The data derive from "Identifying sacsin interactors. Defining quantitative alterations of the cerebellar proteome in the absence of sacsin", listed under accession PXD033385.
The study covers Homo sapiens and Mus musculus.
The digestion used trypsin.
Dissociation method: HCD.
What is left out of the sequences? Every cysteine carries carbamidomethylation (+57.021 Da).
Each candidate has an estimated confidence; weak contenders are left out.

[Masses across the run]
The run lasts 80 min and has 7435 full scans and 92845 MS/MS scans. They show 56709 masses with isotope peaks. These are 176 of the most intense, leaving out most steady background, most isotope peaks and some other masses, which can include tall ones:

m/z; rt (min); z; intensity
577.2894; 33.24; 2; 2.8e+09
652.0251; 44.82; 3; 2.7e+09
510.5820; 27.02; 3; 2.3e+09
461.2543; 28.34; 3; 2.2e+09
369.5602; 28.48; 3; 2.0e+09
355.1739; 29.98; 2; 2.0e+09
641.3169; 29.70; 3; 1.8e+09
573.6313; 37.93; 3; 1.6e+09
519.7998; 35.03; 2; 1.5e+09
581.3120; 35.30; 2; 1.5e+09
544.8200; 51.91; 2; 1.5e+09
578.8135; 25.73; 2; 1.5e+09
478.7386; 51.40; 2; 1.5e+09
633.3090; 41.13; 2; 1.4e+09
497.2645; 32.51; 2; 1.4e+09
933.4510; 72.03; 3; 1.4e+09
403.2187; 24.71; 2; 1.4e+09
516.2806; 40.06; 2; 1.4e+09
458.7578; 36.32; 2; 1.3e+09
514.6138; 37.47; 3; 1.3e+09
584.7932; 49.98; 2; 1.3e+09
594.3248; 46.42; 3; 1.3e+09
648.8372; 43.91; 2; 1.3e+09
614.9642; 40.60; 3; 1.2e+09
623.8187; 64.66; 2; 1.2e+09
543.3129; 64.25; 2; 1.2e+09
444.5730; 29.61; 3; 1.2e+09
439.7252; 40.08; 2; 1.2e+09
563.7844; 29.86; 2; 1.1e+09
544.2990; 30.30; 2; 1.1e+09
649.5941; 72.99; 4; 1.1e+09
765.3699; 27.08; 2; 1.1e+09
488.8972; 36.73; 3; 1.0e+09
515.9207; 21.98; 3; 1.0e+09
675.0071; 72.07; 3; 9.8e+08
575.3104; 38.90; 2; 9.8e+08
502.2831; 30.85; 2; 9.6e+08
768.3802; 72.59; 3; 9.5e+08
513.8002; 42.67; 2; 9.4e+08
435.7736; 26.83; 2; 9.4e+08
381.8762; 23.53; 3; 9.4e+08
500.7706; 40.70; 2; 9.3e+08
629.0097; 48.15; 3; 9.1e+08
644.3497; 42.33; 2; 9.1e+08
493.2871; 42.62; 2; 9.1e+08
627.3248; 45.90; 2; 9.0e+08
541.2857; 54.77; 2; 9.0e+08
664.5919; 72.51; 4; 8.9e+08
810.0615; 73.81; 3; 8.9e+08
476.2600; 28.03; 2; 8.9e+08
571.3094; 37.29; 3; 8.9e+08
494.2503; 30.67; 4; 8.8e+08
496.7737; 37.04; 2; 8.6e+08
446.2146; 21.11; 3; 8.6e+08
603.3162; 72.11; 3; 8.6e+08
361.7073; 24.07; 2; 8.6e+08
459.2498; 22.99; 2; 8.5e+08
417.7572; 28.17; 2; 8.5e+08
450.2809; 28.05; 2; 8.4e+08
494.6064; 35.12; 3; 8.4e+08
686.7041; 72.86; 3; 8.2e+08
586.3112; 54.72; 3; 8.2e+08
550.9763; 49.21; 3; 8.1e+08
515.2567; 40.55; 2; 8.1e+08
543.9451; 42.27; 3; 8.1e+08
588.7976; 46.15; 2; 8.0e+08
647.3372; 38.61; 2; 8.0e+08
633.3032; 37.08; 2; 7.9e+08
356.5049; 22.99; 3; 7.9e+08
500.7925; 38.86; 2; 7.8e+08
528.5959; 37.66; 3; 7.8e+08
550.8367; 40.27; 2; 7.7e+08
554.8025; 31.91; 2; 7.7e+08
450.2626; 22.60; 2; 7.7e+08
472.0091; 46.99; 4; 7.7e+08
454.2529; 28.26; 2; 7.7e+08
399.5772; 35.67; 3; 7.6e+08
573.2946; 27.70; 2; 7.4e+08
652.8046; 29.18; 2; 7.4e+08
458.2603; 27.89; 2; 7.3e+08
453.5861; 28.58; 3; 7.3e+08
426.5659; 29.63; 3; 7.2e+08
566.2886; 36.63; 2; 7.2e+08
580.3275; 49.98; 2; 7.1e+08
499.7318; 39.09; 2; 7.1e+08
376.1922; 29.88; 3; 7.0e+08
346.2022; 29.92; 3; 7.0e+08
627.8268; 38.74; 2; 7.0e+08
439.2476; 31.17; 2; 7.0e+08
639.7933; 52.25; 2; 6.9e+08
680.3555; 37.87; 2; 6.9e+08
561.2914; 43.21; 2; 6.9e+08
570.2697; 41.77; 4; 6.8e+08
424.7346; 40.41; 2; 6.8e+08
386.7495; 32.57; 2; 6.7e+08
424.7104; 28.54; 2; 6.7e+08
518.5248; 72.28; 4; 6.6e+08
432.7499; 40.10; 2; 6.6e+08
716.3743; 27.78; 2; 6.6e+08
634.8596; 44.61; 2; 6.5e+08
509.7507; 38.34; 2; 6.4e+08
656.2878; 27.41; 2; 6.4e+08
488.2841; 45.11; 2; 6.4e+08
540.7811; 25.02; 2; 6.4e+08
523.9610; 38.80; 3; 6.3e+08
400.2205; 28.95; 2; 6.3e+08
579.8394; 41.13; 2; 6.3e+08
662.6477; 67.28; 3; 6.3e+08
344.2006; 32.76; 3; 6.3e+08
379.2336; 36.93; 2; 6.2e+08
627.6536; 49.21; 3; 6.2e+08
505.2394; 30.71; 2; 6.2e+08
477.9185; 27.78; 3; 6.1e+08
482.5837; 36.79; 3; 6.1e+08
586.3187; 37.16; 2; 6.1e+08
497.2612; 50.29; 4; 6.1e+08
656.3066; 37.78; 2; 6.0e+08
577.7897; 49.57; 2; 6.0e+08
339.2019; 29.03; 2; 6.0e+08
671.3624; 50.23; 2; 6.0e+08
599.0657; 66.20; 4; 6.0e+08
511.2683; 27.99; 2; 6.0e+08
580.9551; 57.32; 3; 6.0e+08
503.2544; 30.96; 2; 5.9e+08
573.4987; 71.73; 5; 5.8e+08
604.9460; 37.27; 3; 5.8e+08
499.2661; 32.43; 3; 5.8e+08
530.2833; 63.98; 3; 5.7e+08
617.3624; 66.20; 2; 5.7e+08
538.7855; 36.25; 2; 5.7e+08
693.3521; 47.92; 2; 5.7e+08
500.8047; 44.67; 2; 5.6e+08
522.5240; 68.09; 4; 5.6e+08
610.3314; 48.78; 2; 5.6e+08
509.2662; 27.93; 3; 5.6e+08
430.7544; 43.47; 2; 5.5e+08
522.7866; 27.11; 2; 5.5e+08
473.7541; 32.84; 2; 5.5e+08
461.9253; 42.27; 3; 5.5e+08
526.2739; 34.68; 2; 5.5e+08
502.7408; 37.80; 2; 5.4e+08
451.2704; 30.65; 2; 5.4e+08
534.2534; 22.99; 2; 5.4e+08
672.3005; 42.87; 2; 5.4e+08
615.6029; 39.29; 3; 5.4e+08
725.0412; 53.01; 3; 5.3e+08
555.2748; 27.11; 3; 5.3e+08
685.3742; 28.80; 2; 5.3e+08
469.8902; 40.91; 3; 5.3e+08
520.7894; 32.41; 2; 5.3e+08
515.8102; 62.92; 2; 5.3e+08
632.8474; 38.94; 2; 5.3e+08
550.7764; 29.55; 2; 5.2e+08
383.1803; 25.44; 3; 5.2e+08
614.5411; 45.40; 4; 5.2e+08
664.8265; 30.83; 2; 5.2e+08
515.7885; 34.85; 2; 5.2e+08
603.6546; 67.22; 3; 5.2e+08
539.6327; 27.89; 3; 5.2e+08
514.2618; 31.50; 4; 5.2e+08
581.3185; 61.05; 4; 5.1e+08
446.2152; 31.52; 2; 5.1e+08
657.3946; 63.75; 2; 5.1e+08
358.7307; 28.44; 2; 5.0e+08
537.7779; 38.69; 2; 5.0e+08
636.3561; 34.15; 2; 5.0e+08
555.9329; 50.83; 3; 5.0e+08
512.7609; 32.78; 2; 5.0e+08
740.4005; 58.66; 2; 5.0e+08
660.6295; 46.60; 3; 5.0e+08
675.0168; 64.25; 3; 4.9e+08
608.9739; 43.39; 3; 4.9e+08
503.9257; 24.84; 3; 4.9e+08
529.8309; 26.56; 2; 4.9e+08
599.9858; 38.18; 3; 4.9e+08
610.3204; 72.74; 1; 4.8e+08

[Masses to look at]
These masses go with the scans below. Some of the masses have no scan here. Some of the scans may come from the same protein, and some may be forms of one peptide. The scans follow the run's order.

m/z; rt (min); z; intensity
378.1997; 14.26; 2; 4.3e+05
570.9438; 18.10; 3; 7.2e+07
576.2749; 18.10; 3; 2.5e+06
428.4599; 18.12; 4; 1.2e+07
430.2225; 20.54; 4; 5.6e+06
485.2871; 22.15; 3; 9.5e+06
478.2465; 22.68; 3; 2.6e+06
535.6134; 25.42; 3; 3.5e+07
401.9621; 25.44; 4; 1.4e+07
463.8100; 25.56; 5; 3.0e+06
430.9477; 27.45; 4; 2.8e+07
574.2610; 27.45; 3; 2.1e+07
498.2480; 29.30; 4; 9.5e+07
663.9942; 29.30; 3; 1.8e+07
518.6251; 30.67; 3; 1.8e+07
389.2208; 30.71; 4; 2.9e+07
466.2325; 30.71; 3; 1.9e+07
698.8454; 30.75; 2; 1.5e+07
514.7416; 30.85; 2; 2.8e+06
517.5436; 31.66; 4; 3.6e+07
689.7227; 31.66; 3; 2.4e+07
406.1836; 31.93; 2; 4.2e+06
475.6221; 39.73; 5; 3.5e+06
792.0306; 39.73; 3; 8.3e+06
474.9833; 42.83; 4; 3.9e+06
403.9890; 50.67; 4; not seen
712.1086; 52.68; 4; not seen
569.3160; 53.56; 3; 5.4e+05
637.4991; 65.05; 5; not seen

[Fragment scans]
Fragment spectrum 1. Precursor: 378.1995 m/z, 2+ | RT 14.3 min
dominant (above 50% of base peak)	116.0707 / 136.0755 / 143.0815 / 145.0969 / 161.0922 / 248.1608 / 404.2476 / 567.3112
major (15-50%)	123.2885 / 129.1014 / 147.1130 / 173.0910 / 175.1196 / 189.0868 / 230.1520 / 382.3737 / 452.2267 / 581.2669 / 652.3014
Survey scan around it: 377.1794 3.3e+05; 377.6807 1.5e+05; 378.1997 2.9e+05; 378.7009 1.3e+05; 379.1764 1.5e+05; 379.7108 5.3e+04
Suggested sequence: STYGVTK
Estimated probability: 80%
Other contenders: none found
Interpreted peaks:
  147.1130 y1
  248.1608 y2
  404.2476 y4
  567.3112 y5
  189.0868 b2
  129.1014 y1-H2O
  230.1520 y2-H2O
  161.0922 a2
  136.0755 Y immonium

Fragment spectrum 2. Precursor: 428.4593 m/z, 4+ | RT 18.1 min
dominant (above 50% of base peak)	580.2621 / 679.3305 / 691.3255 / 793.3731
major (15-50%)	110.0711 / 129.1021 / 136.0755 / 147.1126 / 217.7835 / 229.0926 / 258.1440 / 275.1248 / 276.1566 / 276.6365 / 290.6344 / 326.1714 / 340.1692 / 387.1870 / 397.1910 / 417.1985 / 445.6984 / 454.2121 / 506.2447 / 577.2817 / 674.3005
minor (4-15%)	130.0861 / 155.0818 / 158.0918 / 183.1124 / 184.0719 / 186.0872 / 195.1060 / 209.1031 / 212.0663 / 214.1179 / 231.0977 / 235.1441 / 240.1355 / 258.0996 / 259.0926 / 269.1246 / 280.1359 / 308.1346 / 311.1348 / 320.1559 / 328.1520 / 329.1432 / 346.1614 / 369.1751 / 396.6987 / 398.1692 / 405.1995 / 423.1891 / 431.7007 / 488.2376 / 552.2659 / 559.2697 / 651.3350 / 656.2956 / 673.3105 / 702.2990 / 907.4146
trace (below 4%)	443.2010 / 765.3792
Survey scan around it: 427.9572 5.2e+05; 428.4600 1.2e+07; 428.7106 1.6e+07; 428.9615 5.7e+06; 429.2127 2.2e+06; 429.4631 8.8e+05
Suggested sequence: HHAAYVNNLNATEEK
Estimated probability: 99%
Other contenders: none found
Interpreted peaks:
  147.1126 y1
  276.1566 y2
  405.1995 y3
  506.2447 y4
  577.2817 y5
  691.3255 y6
  275.1248 b2
  346.1614 b3
  417.1985 b4
  209.1031 b4++
  580.2621 b5
  290.6344 b5++
  679.3305 b6
  340.1692 b6++
  793.3731 b7
  397.1910 b7++
  907.4146 b8
  454.2121 b8++
  129.1021 y1-H2O
  130.0861 y1-NH3
  258.1440 y2-H2O
  387.1870 y3-H2O
  488.2376 y4-H2O
  559.2697 y5-H2O
  280.1359 y5-H2O++
  673.3105 y6-H2O
  674.3005 y6-NH3
  328.1520 b3-H2O
  445.6984 b8-NH3++
  552.2659 a5
  651.3350 a6
  765.3792 a7
  158.0918 int. NA-CO
  186.0872 int. NA
  214.1179 int. VN
  229.0926 int. NN
  231.0977 int. TE
  259.0926 int. EE
  443.2010 int. HAAY
  110.0711 H immonium
  136.0755 Y immonium

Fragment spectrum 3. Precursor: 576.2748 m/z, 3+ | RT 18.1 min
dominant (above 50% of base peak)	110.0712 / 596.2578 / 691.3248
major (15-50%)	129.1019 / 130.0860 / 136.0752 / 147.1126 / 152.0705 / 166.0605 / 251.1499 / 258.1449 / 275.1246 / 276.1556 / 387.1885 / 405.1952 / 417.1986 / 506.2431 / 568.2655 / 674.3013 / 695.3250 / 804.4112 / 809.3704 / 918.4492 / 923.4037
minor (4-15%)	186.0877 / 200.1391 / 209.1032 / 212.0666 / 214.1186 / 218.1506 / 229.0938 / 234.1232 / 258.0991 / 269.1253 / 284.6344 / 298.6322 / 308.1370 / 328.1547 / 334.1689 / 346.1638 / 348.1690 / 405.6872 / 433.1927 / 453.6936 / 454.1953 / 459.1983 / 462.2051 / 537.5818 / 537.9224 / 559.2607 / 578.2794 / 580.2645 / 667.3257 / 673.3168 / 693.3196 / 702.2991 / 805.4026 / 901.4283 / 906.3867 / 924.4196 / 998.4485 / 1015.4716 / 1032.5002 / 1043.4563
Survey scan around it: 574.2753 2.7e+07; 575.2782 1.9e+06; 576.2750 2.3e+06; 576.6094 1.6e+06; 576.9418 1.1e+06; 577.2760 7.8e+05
Suggested sequence: no confident match

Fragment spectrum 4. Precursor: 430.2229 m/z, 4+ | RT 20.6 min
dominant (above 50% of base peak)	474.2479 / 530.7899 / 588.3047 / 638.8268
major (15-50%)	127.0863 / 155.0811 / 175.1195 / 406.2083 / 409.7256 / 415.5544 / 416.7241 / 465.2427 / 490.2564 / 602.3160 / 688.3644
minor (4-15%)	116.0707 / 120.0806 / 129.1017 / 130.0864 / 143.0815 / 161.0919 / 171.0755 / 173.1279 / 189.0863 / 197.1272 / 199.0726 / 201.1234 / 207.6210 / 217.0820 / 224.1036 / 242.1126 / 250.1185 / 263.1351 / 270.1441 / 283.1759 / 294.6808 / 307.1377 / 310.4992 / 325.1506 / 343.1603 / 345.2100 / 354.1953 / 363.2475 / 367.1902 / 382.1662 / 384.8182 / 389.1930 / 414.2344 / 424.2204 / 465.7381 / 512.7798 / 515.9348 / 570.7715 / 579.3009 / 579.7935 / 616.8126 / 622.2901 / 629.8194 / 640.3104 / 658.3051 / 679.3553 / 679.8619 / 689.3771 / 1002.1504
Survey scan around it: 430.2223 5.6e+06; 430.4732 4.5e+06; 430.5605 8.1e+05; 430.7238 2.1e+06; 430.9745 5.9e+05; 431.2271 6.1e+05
Suggested sequence: GPSTVTDLEETKRER
Estimated probability: 98%
Other contenders: none found
Interpreted peaks:
  175.1195 y1
  294.6808 y4++
  345.2100 y5++
  409.7256 y6++
  474.2479 y7++
  530.7899 y8++
  354.1953 y8+++
  588.3047 y9++
  638.8268 y10++
  688.3644 y11++
  155.0811 b2
  242.1126 b3
  343.1603 b4
  658.3051 b7
  629.8194 b12++
  465.2427 y7-H2O++
  465.7381 y7-NH3++
  579.3009 y9-H2O++
  579.7935 y9-NH3++
  679.3553 y11-H2O++
  224.1036 b3-H2O
  325.1506 b4-H2O
  424.2204 b5-H2O
  127.0863 a2
  161.0919 int. ST-CO
  171.0755 int. ST-H2O
  173.1279 int. TV-CO
  189.0863 int. ST
  199.0726 int. TD-H2O
  201.1234 int. TV
  217.0820 int. TD
  679.8619 y11-H2O++ M+1

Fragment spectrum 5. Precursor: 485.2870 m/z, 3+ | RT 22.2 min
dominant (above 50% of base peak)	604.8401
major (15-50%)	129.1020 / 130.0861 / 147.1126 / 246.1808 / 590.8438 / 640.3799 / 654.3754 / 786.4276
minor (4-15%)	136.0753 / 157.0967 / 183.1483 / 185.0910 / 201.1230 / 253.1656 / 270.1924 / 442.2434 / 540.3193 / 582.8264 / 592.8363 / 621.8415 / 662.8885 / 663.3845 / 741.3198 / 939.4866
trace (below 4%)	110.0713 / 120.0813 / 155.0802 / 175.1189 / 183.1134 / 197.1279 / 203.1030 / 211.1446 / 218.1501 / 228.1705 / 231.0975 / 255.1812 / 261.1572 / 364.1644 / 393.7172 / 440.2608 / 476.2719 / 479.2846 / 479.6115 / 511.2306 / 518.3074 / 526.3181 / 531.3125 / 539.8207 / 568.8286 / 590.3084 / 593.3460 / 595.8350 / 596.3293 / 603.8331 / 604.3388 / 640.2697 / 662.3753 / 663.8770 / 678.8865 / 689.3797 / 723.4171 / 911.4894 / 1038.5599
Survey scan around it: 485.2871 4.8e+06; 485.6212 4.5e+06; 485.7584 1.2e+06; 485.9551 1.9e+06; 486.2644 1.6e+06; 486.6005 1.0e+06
Suggested sequence: LRPGLGERVTEVK
Estimated probability: 99%
Other contenders: none found
Interpreted peaks:
  147.1126 y1
  246.1808 y2
  476.2719 y4
  592.8363 y11++
  270.1924 b2
  723.4171 b7
  440.2608 b8++
  540.3193 b10++
  604.8401 b11++
  654.3754 b12++
  129.1020 y1-H2O
  130.0861 y1-NH3
  228.1705 y2-H2O
  662.3753 y12-NH3++
  253.1656 b2-NH3
  175.1189 b3-H2O++
  531.3125 b10-H2O++
  595.8350 b11-H2O++
  596.3293 b11-NH3++
  479.2846 prec-H2O+++
  479.6115 prec-NH3+++
  155.0802 int. PG
  183.1134 int. VT-H2O
  201.1230 int. VT
  203.1030 int. TE-CO
  231.0975 int. TE
  442.2434 int. GERV

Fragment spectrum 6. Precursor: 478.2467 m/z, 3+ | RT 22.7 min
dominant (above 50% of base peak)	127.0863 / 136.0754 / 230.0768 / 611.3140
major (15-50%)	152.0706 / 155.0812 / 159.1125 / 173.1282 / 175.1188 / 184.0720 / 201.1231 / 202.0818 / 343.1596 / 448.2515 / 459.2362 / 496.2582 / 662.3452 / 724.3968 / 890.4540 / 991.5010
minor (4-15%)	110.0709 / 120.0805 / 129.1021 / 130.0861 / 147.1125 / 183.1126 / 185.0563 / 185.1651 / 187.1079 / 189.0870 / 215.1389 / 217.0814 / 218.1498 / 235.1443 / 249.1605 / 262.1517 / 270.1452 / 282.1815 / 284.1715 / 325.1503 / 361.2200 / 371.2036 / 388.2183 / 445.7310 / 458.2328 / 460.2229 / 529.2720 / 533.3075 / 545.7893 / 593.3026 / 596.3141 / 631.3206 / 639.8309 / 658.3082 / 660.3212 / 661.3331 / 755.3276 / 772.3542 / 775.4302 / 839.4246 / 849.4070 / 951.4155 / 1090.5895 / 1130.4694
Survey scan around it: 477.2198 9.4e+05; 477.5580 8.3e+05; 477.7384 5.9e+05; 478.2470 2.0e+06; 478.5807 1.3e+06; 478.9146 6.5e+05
Relative to scan 4, the neutral mass is about 285.14 Da lighter. The peaks in common include that scan's b2, b4, b7 and y1. Shifted by that mass, divided by the ion's charge: scan 4's y8++ to 388.2183 (y6++ here), y9++ to 445.7310 (y7++ here), y10++ to 496.2582 (y8++ here), y11++ to 545.7893 (y9++ here).
Suggested sequence: GPSTVTDLEETKR
Estimated probability: 99%
Other contenders: none found
Interpreted peaks:
  175.1188 y1
  533.3075 y4
  662.3452 y5
  775.4302 y6
  388.2183 y6++
  890.4540 y7
  445.7310 y7++
  991.5010 y8
  496.2582 y8++
  545.7893 y9++
  596.3141 y10++
  639.8309 y11++
  459.2362 y12+++
  155.0812 b2
  343.1596 b4
  658.3082 b7
  631.3206 y11-NH3++
  325.1503 b4-H2O
  127.0863 a2

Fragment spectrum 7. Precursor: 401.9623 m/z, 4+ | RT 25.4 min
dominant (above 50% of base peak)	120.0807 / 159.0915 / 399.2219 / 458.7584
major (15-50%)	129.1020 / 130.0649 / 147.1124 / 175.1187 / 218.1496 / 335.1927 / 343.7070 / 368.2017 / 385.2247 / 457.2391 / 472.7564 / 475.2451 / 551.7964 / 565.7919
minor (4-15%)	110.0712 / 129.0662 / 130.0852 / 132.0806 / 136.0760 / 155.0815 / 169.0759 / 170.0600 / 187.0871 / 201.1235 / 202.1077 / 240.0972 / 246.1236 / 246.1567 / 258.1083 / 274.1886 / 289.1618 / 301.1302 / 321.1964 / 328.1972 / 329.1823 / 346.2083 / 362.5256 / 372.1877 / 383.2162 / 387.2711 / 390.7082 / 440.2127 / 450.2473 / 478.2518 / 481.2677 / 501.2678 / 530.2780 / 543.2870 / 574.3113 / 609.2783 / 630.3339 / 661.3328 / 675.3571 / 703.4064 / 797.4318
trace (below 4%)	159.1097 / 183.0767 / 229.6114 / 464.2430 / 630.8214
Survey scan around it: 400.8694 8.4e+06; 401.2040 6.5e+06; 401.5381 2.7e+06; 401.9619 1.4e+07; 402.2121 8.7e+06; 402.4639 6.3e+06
Suggested sequence: RINREQFWEQAK
Estimated probability: 99%
Other contenders: none found
Interpreted peaks:
  147.1124 y1
  218.1496 y2
  346.2083 y3
  475.2451 y4
  661.3328 y5
  335.1927 b5++
  797.4318 b6
  399.2219 b6++
  472.7564 b7++
  565.7919 b8++
  129.1020 y1-H2O
  130.0852 y1-NH3
  201.1235 y2-NH3
  328.1972 y3-H2O
  329.1823 y3-NH3
  457.2391 y4-H2O
  390.7082 b6-NH3++
  464.2430 b7-NH3++
  240.0972 int. EQ-H2O
  258.1083 int. EQ
  120.0807 F immonium
  159.0915 W immonium

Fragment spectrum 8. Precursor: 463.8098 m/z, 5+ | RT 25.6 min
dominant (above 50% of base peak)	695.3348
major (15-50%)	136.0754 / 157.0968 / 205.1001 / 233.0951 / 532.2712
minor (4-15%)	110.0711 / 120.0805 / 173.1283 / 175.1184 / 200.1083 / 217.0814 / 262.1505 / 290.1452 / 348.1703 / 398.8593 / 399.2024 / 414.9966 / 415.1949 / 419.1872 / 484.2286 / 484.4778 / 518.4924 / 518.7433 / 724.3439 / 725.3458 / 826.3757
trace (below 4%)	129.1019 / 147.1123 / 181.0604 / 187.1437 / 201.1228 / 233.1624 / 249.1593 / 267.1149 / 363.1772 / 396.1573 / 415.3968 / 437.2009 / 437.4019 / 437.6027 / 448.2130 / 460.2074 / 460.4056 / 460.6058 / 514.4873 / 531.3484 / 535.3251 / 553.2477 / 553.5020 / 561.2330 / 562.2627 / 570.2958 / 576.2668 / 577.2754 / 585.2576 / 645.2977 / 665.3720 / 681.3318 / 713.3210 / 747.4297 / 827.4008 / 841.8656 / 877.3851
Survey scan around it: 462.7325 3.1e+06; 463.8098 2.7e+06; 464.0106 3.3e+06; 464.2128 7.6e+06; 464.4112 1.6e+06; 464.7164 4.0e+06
Suggested sequence: DEHGRAYYEFREEAYHSR
Estimated probability: 90%
Other contenders: none found
Interpreted peaks:
  175.1184 y1
  262.1505 y2
  399.2024 y3
  200.1083 y3++
  562.2627 y4
  398.8593 y9+++
  645.2977 y15+++
  414.9966 y16^5
  561.2330 b9++
  841.8656 b13++
  877.3851 b14++
  585.2576 b14+++
  437.2009 y7-H2O++
  217.0814 a2
  460.2074 prec-H2O^5
  460.4056 prec-NH3^5
  415.1949 int. REE
  110.0711 H immonium
  120.0805 F immonium
  136.0754 Y immonium
  460.6058 prec-NH3^5 M+1

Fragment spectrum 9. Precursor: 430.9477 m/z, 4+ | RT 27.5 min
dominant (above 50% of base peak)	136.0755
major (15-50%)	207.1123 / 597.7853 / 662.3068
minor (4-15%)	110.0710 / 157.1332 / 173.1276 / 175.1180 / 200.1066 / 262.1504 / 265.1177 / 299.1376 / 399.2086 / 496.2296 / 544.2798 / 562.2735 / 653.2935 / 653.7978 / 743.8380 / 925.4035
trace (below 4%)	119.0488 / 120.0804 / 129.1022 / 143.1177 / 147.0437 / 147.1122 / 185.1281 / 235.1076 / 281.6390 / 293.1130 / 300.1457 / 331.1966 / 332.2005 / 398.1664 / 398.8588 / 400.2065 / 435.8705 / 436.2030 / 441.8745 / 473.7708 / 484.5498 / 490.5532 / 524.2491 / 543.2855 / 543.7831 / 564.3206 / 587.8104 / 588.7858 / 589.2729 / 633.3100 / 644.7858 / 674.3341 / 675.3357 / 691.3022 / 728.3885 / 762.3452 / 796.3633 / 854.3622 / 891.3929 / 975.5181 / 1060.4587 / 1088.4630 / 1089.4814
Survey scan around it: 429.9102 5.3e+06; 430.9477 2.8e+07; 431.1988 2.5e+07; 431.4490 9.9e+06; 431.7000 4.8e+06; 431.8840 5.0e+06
Against scan 8, the neutral mass is about 594.25 Da lighter. Recurring here: scan 8's y1, y2, y3, y3++, y4 and y9+++.
Suggested sequence: AYYEFREEAYHSR
Estimated probability: 99%
Other contenders: none found
Interpreted peaks:
  175.1180 y1
  262.1504 y2
  399.2086 y3
  200.1066 y3++
  562.2735 y4
  281.6390 y4++
  633.3100 y5
  762.3452 y6
  891.3929 y7
  524.2491 y8++
  597.7853 y9++
  398.8588 y9+++
  662.3068 y10++
  441.8745 y10+++
  743.8380 y11++
  496.2296 y11+++
  235.1076 b2
  398.1664 b3
  1088.4630 b8
  588.7858 y9-H2O++
  589.2729 y9-NH3++
  653.2935 y10-H2O++
  653.7978 y10-NH3++
  207.1123 a2
  265.1177 int. YE-CO
  293.1130 int. YE
  110.0710 H immonium
  120.0804 F immonium
  136.0755 Y immonium

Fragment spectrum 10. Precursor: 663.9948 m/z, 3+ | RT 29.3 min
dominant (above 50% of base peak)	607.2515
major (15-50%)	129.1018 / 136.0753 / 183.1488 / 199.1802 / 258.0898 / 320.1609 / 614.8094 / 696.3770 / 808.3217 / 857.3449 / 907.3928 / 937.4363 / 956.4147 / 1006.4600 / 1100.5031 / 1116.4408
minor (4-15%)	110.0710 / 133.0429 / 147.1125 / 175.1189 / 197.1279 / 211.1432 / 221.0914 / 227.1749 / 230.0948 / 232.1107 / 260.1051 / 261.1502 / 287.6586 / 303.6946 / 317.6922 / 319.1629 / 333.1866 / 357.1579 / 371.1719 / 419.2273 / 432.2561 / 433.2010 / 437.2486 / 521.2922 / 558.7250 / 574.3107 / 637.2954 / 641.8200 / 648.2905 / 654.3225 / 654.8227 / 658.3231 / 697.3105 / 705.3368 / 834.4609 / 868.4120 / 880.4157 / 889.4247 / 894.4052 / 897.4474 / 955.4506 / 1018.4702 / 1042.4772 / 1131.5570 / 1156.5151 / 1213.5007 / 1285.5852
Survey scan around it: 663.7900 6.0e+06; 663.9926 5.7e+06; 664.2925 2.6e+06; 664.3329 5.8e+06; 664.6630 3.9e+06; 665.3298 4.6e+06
Suggested sequence: RHLNLAENSSYMHVYR
Estimated probability: 99%
Other contenders: none found
Interpreted peaks:
  175.1189 y1
  437.2486 y3
  574.3107 y4
  287.6586 y4++
  705.3368 y5
  868.4120 y6
  955.4506 y7
  1042.4772 y8
  1156.5151 y9
  1285.5852 y10
  521.2922 b4
  261.1502 b4++
  317.6922 b5++
  834.4609 b7
  937.4363 y7-H2O
  658.3231 prec-NH3+++
  110.0710 H immonium
  136.0753 Y immonium

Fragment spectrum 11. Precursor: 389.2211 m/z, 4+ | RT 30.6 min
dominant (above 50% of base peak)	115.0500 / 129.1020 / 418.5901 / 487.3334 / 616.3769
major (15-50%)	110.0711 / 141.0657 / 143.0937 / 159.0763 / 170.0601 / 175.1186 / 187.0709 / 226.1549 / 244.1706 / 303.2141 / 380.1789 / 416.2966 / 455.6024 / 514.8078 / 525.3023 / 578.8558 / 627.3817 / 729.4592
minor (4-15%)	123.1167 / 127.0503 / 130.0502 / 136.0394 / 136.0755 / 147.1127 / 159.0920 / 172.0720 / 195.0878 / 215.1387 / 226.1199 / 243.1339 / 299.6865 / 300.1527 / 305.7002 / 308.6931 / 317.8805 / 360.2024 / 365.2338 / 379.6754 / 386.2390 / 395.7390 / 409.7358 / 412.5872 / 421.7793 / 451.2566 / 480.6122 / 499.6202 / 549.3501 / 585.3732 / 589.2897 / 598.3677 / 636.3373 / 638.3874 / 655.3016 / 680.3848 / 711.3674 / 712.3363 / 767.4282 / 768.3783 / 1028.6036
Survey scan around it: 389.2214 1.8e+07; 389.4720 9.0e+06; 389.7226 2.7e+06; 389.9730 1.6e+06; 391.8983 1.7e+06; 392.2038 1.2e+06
Suggested sequence: GGGEPKGELLEAIKR
Estimated probability: 99%
Other contenders: none found
Interpreted peaks:
  175.1186 y1
  303.2141 y2
  416.2966 y3
  487.3334 y4
  244.1706 y4++
  616.3769 y5
  308.6931 y5++
  729.4592 y6
  365.2338 y6++
  421.7793 y7++
  1028.6036 y9
  514.8078 y9++
  578.8558 y10++
  386.2390 y10+++
  627.3817 y11++
  418.5901 y11+++
  480.6122 y13+++
  499.6202 y14+++
  115.0500 b2
  172.0720 b3
  598.3677 y5-H2O
  299.6865 y5-H2O++
  159.0763 int. GE-CO
  187.0709 int. GE
  215.1387 int. EL-CO
  226.1549 int. PK
  243.1339 int. EL
  300.1527 int. GEL
  525.3023 int. PKGEL
  638.3874 int. PKGELL

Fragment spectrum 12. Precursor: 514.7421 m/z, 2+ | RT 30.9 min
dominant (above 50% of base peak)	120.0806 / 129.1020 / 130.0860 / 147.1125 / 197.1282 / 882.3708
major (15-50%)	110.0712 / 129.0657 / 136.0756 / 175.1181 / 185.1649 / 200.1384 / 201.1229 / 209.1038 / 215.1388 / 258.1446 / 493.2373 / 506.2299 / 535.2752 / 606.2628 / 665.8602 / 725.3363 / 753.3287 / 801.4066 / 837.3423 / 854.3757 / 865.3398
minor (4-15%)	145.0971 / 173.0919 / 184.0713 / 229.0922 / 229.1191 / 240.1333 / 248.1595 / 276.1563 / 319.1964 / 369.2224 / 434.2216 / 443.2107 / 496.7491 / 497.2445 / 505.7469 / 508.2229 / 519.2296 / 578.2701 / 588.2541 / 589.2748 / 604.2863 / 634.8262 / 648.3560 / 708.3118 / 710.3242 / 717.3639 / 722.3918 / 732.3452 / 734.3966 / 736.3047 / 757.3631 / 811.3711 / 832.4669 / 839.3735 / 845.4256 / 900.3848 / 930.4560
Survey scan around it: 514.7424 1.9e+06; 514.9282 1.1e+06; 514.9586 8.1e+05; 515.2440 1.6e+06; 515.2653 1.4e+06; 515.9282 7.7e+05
Suggested sequence: (carb)-RDFGSFEK
Estimated probability: 70%
Other contenders: none found
Interpreted peaks:
  147.1125 y1
  276.1563 y2
  519.2296 b4
  606.2628 b5
  753.3287 b6
  882.3708 b7
  129.1020 y1-H2O
  130.0860 y1-NH3
  258.1446 y2-H2O
  588.2541 b5-H2O
  736.3047 b6-NH3
  865.3398 b7-NH3
  578.2701 a5
  725.3363 a6
  854.3757 a7
  506.2299 prec-NH3++
  120.0806 F immonium

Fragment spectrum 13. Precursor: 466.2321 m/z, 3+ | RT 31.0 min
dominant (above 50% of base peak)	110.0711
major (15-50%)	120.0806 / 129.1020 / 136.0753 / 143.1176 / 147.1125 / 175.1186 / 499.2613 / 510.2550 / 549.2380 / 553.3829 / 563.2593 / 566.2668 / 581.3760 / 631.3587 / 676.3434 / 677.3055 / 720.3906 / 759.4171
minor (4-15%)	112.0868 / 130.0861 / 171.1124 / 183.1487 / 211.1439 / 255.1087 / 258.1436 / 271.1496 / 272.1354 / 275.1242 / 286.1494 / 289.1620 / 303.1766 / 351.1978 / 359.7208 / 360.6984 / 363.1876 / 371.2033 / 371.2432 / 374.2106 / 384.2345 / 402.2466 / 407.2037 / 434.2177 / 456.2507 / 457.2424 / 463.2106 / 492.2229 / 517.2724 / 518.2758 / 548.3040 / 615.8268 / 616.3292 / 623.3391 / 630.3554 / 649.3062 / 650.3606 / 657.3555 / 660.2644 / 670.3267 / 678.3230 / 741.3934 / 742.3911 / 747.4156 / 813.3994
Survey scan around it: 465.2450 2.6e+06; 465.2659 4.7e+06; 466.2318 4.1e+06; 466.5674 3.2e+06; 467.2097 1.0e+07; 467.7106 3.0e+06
Suggested sequence: DRYGGQPLFSEK
Estimated probability: 99%
Other contenders: none found
Interpreted peaks:
  147.1125 y1
  363.1876 y3
  510.2550 y4
  623.3391 y5
  720.3906 y6
  360.6984 y6++
  272.1354 b2
  492.2229 b4
  549.2380 b5
  275.1242 b5++
  677.3055 b6
  129.1020 y1-H2O
  130.0861 y1-NH3
  258.1436 y2-H2O
  255.1087 b2-NH3
  407.2037 a3
  649.3062 a6
  112.0868 R-NH3 immonium
  120.0806 F immonium
  136.0753 Y immonium

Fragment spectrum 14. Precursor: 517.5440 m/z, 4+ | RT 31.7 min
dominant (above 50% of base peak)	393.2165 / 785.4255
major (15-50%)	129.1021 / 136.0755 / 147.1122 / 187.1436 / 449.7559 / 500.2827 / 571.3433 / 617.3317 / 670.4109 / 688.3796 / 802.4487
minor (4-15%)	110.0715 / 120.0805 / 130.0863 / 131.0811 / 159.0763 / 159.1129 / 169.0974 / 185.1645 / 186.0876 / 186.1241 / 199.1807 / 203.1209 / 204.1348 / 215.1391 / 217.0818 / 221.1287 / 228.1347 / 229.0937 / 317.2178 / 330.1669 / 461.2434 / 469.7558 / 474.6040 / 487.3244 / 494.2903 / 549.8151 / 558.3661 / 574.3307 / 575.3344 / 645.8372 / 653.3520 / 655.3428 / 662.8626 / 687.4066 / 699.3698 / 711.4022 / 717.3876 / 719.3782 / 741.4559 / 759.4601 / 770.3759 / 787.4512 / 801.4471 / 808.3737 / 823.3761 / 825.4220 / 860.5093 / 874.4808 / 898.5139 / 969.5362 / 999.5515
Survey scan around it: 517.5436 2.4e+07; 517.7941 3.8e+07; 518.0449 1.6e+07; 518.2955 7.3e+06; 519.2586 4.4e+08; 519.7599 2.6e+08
Suggested sequence: LKSELVANNVTLPAGEQRK
Estimated probability: 99%
Other contenders: none found
Interpreted peaks:
  147.1122 y1
  617.3317 y5
  688.3796 y6
  785.4255 y7
  393.2165 y7++
  898.5139 y8
  449.7559 y8++
  999.5515 y9
  500.2827 y9++
  549.8151 y10++
  699.3698 y13++
  571.3433 b5
  670.4109 b6
  741.4559 b7
  969.5362 b9
  129.1021 y1-H2O
  130.0863 y1-NH3
  655.3428 y12-NH3++
  169.0974 int. PA
  186.0876 int. AN
  187.1436 int. TL-CO
  215.1391 int. TL
  217.0818 int. SE
  229.0937 int. NN
  330.1669 int. SEL

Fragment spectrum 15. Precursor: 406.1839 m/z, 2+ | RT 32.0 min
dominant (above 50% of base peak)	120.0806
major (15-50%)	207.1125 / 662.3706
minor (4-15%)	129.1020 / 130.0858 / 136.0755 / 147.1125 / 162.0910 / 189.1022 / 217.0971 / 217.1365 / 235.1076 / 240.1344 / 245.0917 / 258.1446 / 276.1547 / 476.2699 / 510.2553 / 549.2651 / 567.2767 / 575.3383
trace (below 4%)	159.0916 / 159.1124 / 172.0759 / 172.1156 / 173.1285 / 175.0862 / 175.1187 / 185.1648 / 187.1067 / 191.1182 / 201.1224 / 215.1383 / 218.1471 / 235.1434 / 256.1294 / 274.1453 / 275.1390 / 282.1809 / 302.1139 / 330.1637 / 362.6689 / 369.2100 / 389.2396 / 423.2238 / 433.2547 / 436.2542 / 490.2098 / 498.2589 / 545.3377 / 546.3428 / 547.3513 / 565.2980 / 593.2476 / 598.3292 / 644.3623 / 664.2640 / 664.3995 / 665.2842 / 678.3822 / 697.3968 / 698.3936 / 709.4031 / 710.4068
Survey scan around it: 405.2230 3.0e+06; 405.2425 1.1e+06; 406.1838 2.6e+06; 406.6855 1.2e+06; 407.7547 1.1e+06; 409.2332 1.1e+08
Suggested sequence: D(-h2o)FGSFEK
Estimated probability: 90%
Other contenders: none found
Interpreted peaks:
  147.1125 y1
  276.1547 y2
  423.2238 y3
  510.2553 y4
  567.2767 y5
  245.0917 b2
  302.1139 b3
  129.1020 y1-H2O
  130.0858 y1-NH3
  258.1446 y2-H2O
  549.2651 y5-H2O
  275.1390 y5-H2O++
  217.0971 a2
  207.1125 int. SF-CO
  235.1076 int. SF
  120.0806 F immonium

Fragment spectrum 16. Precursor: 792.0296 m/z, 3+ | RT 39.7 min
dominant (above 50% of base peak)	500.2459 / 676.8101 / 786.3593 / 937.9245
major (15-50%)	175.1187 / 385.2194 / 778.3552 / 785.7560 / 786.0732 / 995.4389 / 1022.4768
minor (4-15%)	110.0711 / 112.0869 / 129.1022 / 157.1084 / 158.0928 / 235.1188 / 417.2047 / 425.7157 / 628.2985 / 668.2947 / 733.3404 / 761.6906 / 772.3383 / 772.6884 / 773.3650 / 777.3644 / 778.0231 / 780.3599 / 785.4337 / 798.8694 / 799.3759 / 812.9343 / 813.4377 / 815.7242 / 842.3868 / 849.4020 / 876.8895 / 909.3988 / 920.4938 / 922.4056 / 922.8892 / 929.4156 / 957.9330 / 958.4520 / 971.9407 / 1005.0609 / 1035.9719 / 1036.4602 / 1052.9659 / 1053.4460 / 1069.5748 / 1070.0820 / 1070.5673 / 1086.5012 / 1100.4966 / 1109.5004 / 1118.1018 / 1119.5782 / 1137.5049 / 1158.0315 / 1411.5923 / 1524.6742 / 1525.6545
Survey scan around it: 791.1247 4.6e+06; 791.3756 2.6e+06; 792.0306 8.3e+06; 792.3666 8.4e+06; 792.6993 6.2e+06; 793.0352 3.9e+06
Suggested sequence: RIDDGHRLCNDLMSCVQER
Estimated probability: 99%
Other contenders: none found
Interpreted peaks:
  175.1187 y1
  778.3552 y6
  909.3988 y7
  1022.4768 y8
  1137.5049 y9
  1411.5923 y11
  1524.6742 y12
  937.9245 y15++
  995.4389 y16++
  1052.9659 y17++
  1109.5004 y18++
  385.2194 b3
  500.2459 b4
  425.7157 b7++
  676.8101 b11++
  733.3404 b12++
  798.8694 b13++
  842.3868 b14++
  922.4056 b15++
  971.9407 b16++
  1035.9719 b17++
  1100.4966 b18++
  157.1084 y1-H2O
  158.0928 y1-NH3
  929.4156 y15-NH3++
  417.2047 b7-NH3++
  668.2947 b11-NH3++
  786.3593 prec-NH3+++
  110.0711 H immonium
  112.0869 R-NH3 immonium
  799.3759 b13++ M+1

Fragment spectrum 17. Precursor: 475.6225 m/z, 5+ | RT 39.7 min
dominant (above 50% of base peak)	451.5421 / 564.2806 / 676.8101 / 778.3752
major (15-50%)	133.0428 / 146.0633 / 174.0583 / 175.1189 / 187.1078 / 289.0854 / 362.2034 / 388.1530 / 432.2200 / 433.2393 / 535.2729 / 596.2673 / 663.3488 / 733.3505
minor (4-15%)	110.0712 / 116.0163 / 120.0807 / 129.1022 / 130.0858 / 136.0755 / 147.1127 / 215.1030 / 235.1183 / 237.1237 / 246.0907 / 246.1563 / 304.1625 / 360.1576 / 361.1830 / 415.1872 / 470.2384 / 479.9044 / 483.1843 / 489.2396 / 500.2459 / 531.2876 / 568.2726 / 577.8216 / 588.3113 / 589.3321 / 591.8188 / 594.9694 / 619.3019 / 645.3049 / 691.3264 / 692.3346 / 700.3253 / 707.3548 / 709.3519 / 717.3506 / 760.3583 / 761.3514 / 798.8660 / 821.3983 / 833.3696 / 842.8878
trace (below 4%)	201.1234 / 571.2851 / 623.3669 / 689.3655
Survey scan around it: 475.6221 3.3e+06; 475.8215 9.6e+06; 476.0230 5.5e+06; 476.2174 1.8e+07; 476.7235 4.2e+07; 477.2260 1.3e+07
Same neutral mass as scan 16, in a different charge state and at about the same time. Shared peaks include that scan's b4, b11++, b12++, b13++ and y1.
Suggested sequence: RIDDGHRLCNDLMSCVQER
Estimated probability: 99%
Other contenders: none found
Interpreted peaks:
  175.1189 y1
  304.1625 y2
  432.2200 y3
  531.2876 y4
  500.2459 b4
  619.3019 b10++
  676.8101 b11++
  451.5421 b11+++
  733.3505 b12++
  489.2396 b12+++
  798.8660 b13++
  360.1576 int. DLM
  110.0712 H immonium
  133.0428 C(cam) immonium

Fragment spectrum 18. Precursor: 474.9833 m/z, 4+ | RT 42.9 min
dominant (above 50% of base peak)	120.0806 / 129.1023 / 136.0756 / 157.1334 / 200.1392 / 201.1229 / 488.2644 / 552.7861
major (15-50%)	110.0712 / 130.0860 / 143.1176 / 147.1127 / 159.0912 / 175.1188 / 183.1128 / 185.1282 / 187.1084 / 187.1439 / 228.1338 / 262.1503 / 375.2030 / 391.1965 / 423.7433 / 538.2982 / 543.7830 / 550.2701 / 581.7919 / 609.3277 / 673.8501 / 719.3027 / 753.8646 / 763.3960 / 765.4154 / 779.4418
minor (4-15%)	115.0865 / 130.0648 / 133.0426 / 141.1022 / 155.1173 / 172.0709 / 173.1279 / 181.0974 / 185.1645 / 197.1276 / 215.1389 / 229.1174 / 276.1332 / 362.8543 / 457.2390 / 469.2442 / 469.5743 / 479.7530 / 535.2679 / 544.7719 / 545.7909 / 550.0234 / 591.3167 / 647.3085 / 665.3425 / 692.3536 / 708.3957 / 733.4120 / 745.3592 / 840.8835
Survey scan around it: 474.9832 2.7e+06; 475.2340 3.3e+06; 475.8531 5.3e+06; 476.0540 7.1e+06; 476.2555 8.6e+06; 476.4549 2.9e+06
Suggested sequence: NLYCELEELQHHRR
Estimated probability: 99%
Other contenders: none found
Interpreted peaks:
  175.1188 y1
  423.7433 y6++
  488.2644 y7++
  552.7861 y8++
  609.3277 y9++
  673.8501 y10++
  753.8646 y11++
  228.1338 b2
  391.1965 b3
  479.7530 y7-NH3++
  543.7830 y8-H2O++
  200.1392 a2
  110.0712 H immonium
  133.0426 C(cam) immonium
  136.0756 Y immonium

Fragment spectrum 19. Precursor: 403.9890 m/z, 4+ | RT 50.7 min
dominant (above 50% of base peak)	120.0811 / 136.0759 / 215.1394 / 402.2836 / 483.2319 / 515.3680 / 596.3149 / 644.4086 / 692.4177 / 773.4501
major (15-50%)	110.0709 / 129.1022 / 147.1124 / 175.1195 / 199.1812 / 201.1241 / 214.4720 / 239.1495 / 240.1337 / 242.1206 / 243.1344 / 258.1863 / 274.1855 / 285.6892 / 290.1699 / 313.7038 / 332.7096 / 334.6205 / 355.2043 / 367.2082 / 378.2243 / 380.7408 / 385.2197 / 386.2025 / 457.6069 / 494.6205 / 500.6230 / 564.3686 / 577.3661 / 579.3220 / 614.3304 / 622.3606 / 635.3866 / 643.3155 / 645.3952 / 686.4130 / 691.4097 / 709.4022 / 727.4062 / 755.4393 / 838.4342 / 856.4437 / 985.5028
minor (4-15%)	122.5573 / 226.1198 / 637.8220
Suggested sequence: IETNRLLEELVRK
Estimated probability: 99%
Other contenders: none found
Interpreted peaks:
  147.1124 y1
  402.2836 y3
  515.3680 y4
  258.1863 y4++
  644.4086 y5
  773.4501 y6
  635.3866 y10++
  457.6069 y11+++
  500.6230 y12+++
  243.1344 b2
  614.3304 b5
  727.4062 b6
  129.1022 y1-H2O
  313.7038 y5-H2O++
  755.4393 y6-H2O
  378.2243 y6-H2O++
  596.3149 b5-H2O
  709.4022 b6-H2O
  355.2043 b6-H2O++
  215.1394 a2

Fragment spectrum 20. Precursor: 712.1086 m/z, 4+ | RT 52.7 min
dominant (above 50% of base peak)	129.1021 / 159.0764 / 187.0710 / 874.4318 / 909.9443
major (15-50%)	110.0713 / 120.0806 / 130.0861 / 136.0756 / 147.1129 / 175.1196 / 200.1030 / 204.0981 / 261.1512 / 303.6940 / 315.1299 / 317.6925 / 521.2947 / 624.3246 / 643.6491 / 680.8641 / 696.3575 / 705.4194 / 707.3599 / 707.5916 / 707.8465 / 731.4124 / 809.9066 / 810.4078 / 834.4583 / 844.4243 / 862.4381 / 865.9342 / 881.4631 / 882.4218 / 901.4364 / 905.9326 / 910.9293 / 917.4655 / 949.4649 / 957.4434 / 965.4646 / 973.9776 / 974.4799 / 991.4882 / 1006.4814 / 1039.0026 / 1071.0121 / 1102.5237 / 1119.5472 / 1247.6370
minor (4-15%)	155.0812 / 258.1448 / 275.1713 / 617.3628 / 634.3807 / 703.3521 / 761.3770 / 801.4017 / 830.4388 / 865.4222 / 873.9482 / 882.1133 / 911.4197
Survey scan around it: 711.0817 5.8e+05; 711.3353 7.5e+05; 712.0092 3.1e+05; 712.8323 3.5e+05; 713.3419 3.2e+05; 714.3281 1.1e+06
Compared with scan 10, this peptide measures about 855.44 Da heavier. Recurring here: scan 10's b4, b4++, b5++, b7 and y1.
Suggested sequence: RHLNLAENSSYM(ox)HVYRELEQAIR
Estimated probability: 90%
Other contenders: none found
Interpreted peaks:
  175.1196 y1
  862.4381 y13++
  949.4649 y15++
  1006.4814 y16++
  1071.0121 y17++
  521.2947 b4
  261.1512 b4++
  634.3807 b5
  317.6925 b5++
  705.4194 b6
  834.4583 b7
  830.4388 y13-CH4SO++
  917.4655 y15-CH4SO++
  1039.0026 y17-CH4SO++
  617.3628 b5-NH3
  707.8465 prec-NH3++++
  110.0713 H immonium
  136.0756 Y immonium
Probable co-eluting peptide: DAQAEEEIKQEMNTLQQK (3+), giving y1 147.1129, b2 187.0710, y2 275.1713, b3 315.1299, y8 991.4882, y9 1119.5472, y10 1247.6370

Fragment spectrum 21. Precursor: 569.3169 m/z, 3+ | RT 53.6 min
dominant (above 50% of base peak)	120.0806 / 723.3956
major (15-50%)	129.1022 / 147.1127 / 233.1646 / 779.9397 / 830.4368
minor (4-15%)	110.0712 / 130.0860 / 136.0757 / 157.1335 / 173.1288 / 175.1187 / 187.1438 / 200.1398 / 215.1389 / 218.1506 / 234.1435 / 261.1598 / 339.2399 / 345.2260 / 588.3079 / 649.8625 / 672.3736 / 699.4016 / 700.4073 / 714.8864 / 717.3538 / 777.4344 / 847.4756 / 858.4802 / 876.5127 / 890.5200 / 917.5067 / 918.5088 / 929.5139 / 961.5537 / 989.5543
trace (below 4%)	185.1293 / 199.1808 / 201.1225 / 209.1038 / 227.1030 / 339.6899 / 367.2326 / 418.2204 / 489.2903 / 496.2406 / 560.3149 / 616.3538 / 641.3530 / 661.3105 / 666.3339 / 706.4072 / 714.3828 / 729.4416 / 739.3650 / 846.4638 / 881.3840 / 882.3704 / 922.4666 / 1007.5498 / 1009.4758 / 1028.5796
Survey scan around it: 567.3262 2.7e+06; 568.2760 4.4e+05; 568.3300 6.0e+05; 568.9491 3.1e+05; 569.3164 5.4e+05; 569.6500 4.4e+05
Suggested sequence: FIFNRVVLENEAVR
Estimated probability: 99%
Other contenders: none found
Interpreted peaks:
  175.1187 y1
  345.2260 y3
  588.3079 y5
  717.3538 y6
  830.4368 y7
  929.5139 y8
  1028.5796 y9
  649.8625 y11++
  723.3956 y12++
  779.9397 y13++
  261.1598 b2
  339.6899 b5++
  777.4344 b6
  876.5127 b7
  641.3530 y11-NH3++
  714.8864 y12-NH3++
  233.1646 a2
  418.2204 int. FNR
  120.0806 F immonium

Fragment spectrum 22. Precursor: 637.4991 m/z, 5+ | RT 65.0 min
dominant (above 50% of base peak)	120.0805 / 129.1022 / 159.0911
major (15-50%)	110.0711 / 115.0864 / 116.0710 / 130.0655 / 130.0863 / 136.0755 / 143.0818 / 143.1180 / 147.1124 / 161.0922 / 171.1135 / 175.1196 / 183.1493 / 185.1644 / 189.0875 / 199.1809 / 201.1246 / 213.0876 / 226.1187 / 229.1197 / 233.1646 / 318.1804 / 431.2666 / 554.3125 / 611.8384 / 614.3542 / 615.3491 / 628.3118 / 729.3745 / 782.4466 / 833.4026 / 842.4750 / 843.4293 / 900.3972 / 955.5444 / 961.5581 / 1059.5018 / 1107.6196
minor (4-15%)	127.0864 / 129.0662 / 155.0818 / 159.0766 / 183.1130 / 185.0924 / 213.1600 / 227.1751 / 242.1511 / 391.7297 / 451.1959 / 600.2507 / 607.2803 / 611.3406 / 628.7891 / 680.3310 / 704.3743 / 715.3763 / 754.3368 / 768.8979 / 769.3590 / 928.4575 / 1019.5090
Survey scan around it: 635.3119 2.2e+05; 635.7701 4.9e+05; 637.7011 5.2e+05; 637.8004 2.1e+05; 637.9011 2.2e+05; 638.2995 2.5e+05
Suggested sequence: STSGPGMPMNWPQFEEWNPDLPHTTAKK
Estimated probability: 90%
Other contenders: none found
Interpreted peaks:
  147.1124 y1
  782.4466 y7
  391.7297 y7++
  1107.6196 y10
  554.3125 y10++
  611.3406 y11++
  704.3743 y12++
  768.8979 y13++
  1019.5090 y17++
  189.0875 b2
  129.1022 y1-H2O
  130.0863 y1-NH3
  600.2507 b7-H2O
  161.0922 a2
  754.3368 int. PMNWPQ
  110.0711 H immonium
  120.0805 F immonium
  159.0911 W immonium
  611.8384 y11++ M+1

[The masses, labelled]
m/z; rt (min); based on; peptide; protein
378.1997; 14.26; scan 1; STYGVTK (uncertain); Hnrnpul2, if the peptide is right
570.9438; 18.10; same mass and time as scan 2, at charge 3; HHAAYVNNLNATEEK; Sod2
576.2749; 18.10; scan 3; not assigned; -
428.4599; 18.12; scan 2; HHAAYVNNLNATEEK; Sod2
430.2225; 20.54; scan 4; GPSTVTDLEETKRER; Ap2a2
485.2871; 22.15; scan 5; LRPGLGERVTEVK; Gabra1
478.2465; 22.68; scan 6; GPSTVTDLEETKR; Ap2a2
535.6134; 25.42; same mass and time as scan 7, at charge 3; RINREQFWEQAK; Dbn1
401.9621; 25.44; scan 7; RINREQFWEQAK; Dbn1
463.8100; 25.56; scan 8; DEHGRAYYEFREEAYHSR; Hnrnpul2
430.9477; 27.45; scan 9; AYYEFREEAYHSR; Hnrnpul2
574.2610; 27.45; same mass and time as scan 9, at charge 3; AYYEFREEAYHSR; Hnrnpul2
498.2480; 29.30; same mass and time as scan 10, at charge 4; RHLNLAENSSYMHVYR; Pacsin1
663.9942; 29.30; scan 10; RHLNLAENSSYMHVYR; Pacsin1
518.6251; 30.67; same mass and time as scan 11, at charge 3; GGGEPKGELLEAIKR; Sod2
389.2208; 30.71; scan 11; GGGEPKGELLEAIKR; Sod2
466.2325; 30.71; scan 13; DRYGGQPLFSEK; Hnrnpul2
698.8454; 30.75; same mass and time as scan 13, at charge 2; DRYGGQPLFSEK; Hnrnpul2
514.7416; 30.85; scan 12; (carb)-RDFGSFEK (uncertain); Sod2, if the peptide is right
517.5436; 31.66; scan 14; LKSELVANNVTLPAGEQRK; Tmpo
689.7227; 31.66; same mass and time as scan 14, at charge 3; LKSELVANNVTLPAGEQRK; Tmpo
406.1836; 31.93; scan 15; D(-h2o)FGSFEK; Sod2
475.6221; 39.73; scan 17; RIDDGHRLCNDLMSCVQER; Pacsin1
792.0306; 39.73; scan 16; RIDDGHRLCNDLMSCVQER; Pacsin1
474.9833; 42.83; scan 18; NLYCELEELQHHRR; Ccdc136
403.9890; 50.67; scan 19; IETNRLLEELVRK; Map3k5
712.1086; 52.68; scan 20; RHLNLAENSSYM(ox)HVYRELEQAIR; Pacsin1
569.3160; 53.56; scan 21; FIFNRVVLENEAVR; Copg2
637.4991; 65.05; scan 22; STSGPGMPMNWPQFEEWNPDLPHTTAKK; Pacsin1

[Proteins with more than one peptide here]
- Scans 2, 11 and 15: 3 peptides of Superoxide dismutase [Mn], mitochondrial (Sod2, P09671). These scans cover residues 54-68 and 109-130 of its 222 residues. Scan 12 may belong here too.
- Scans 4 and 6: 2 peptides of AP-2 complex subunit alpha-2 (Ap2a2, P17427). These scans cover residues 620-634 of its 938 residues.
- Scans 8, 9 and 13: 3 peptides of Heterogeneous nuclear ribonucleoprotein U-like protein 2 (Hnrnpul2, Q00PI9). These scans cover residues 206-223 and 260-271 of its 745 residues. Scan 1 may belong here too.
- Scans 10, 16, 17, 20 and 22: 4 peptides of Protein kinase C and casein kinase substrate in neurons protein 1 (Pacsin1, Q61644). These scans cover residues 28-46, 251-273 and 286-313 of its 441 residues.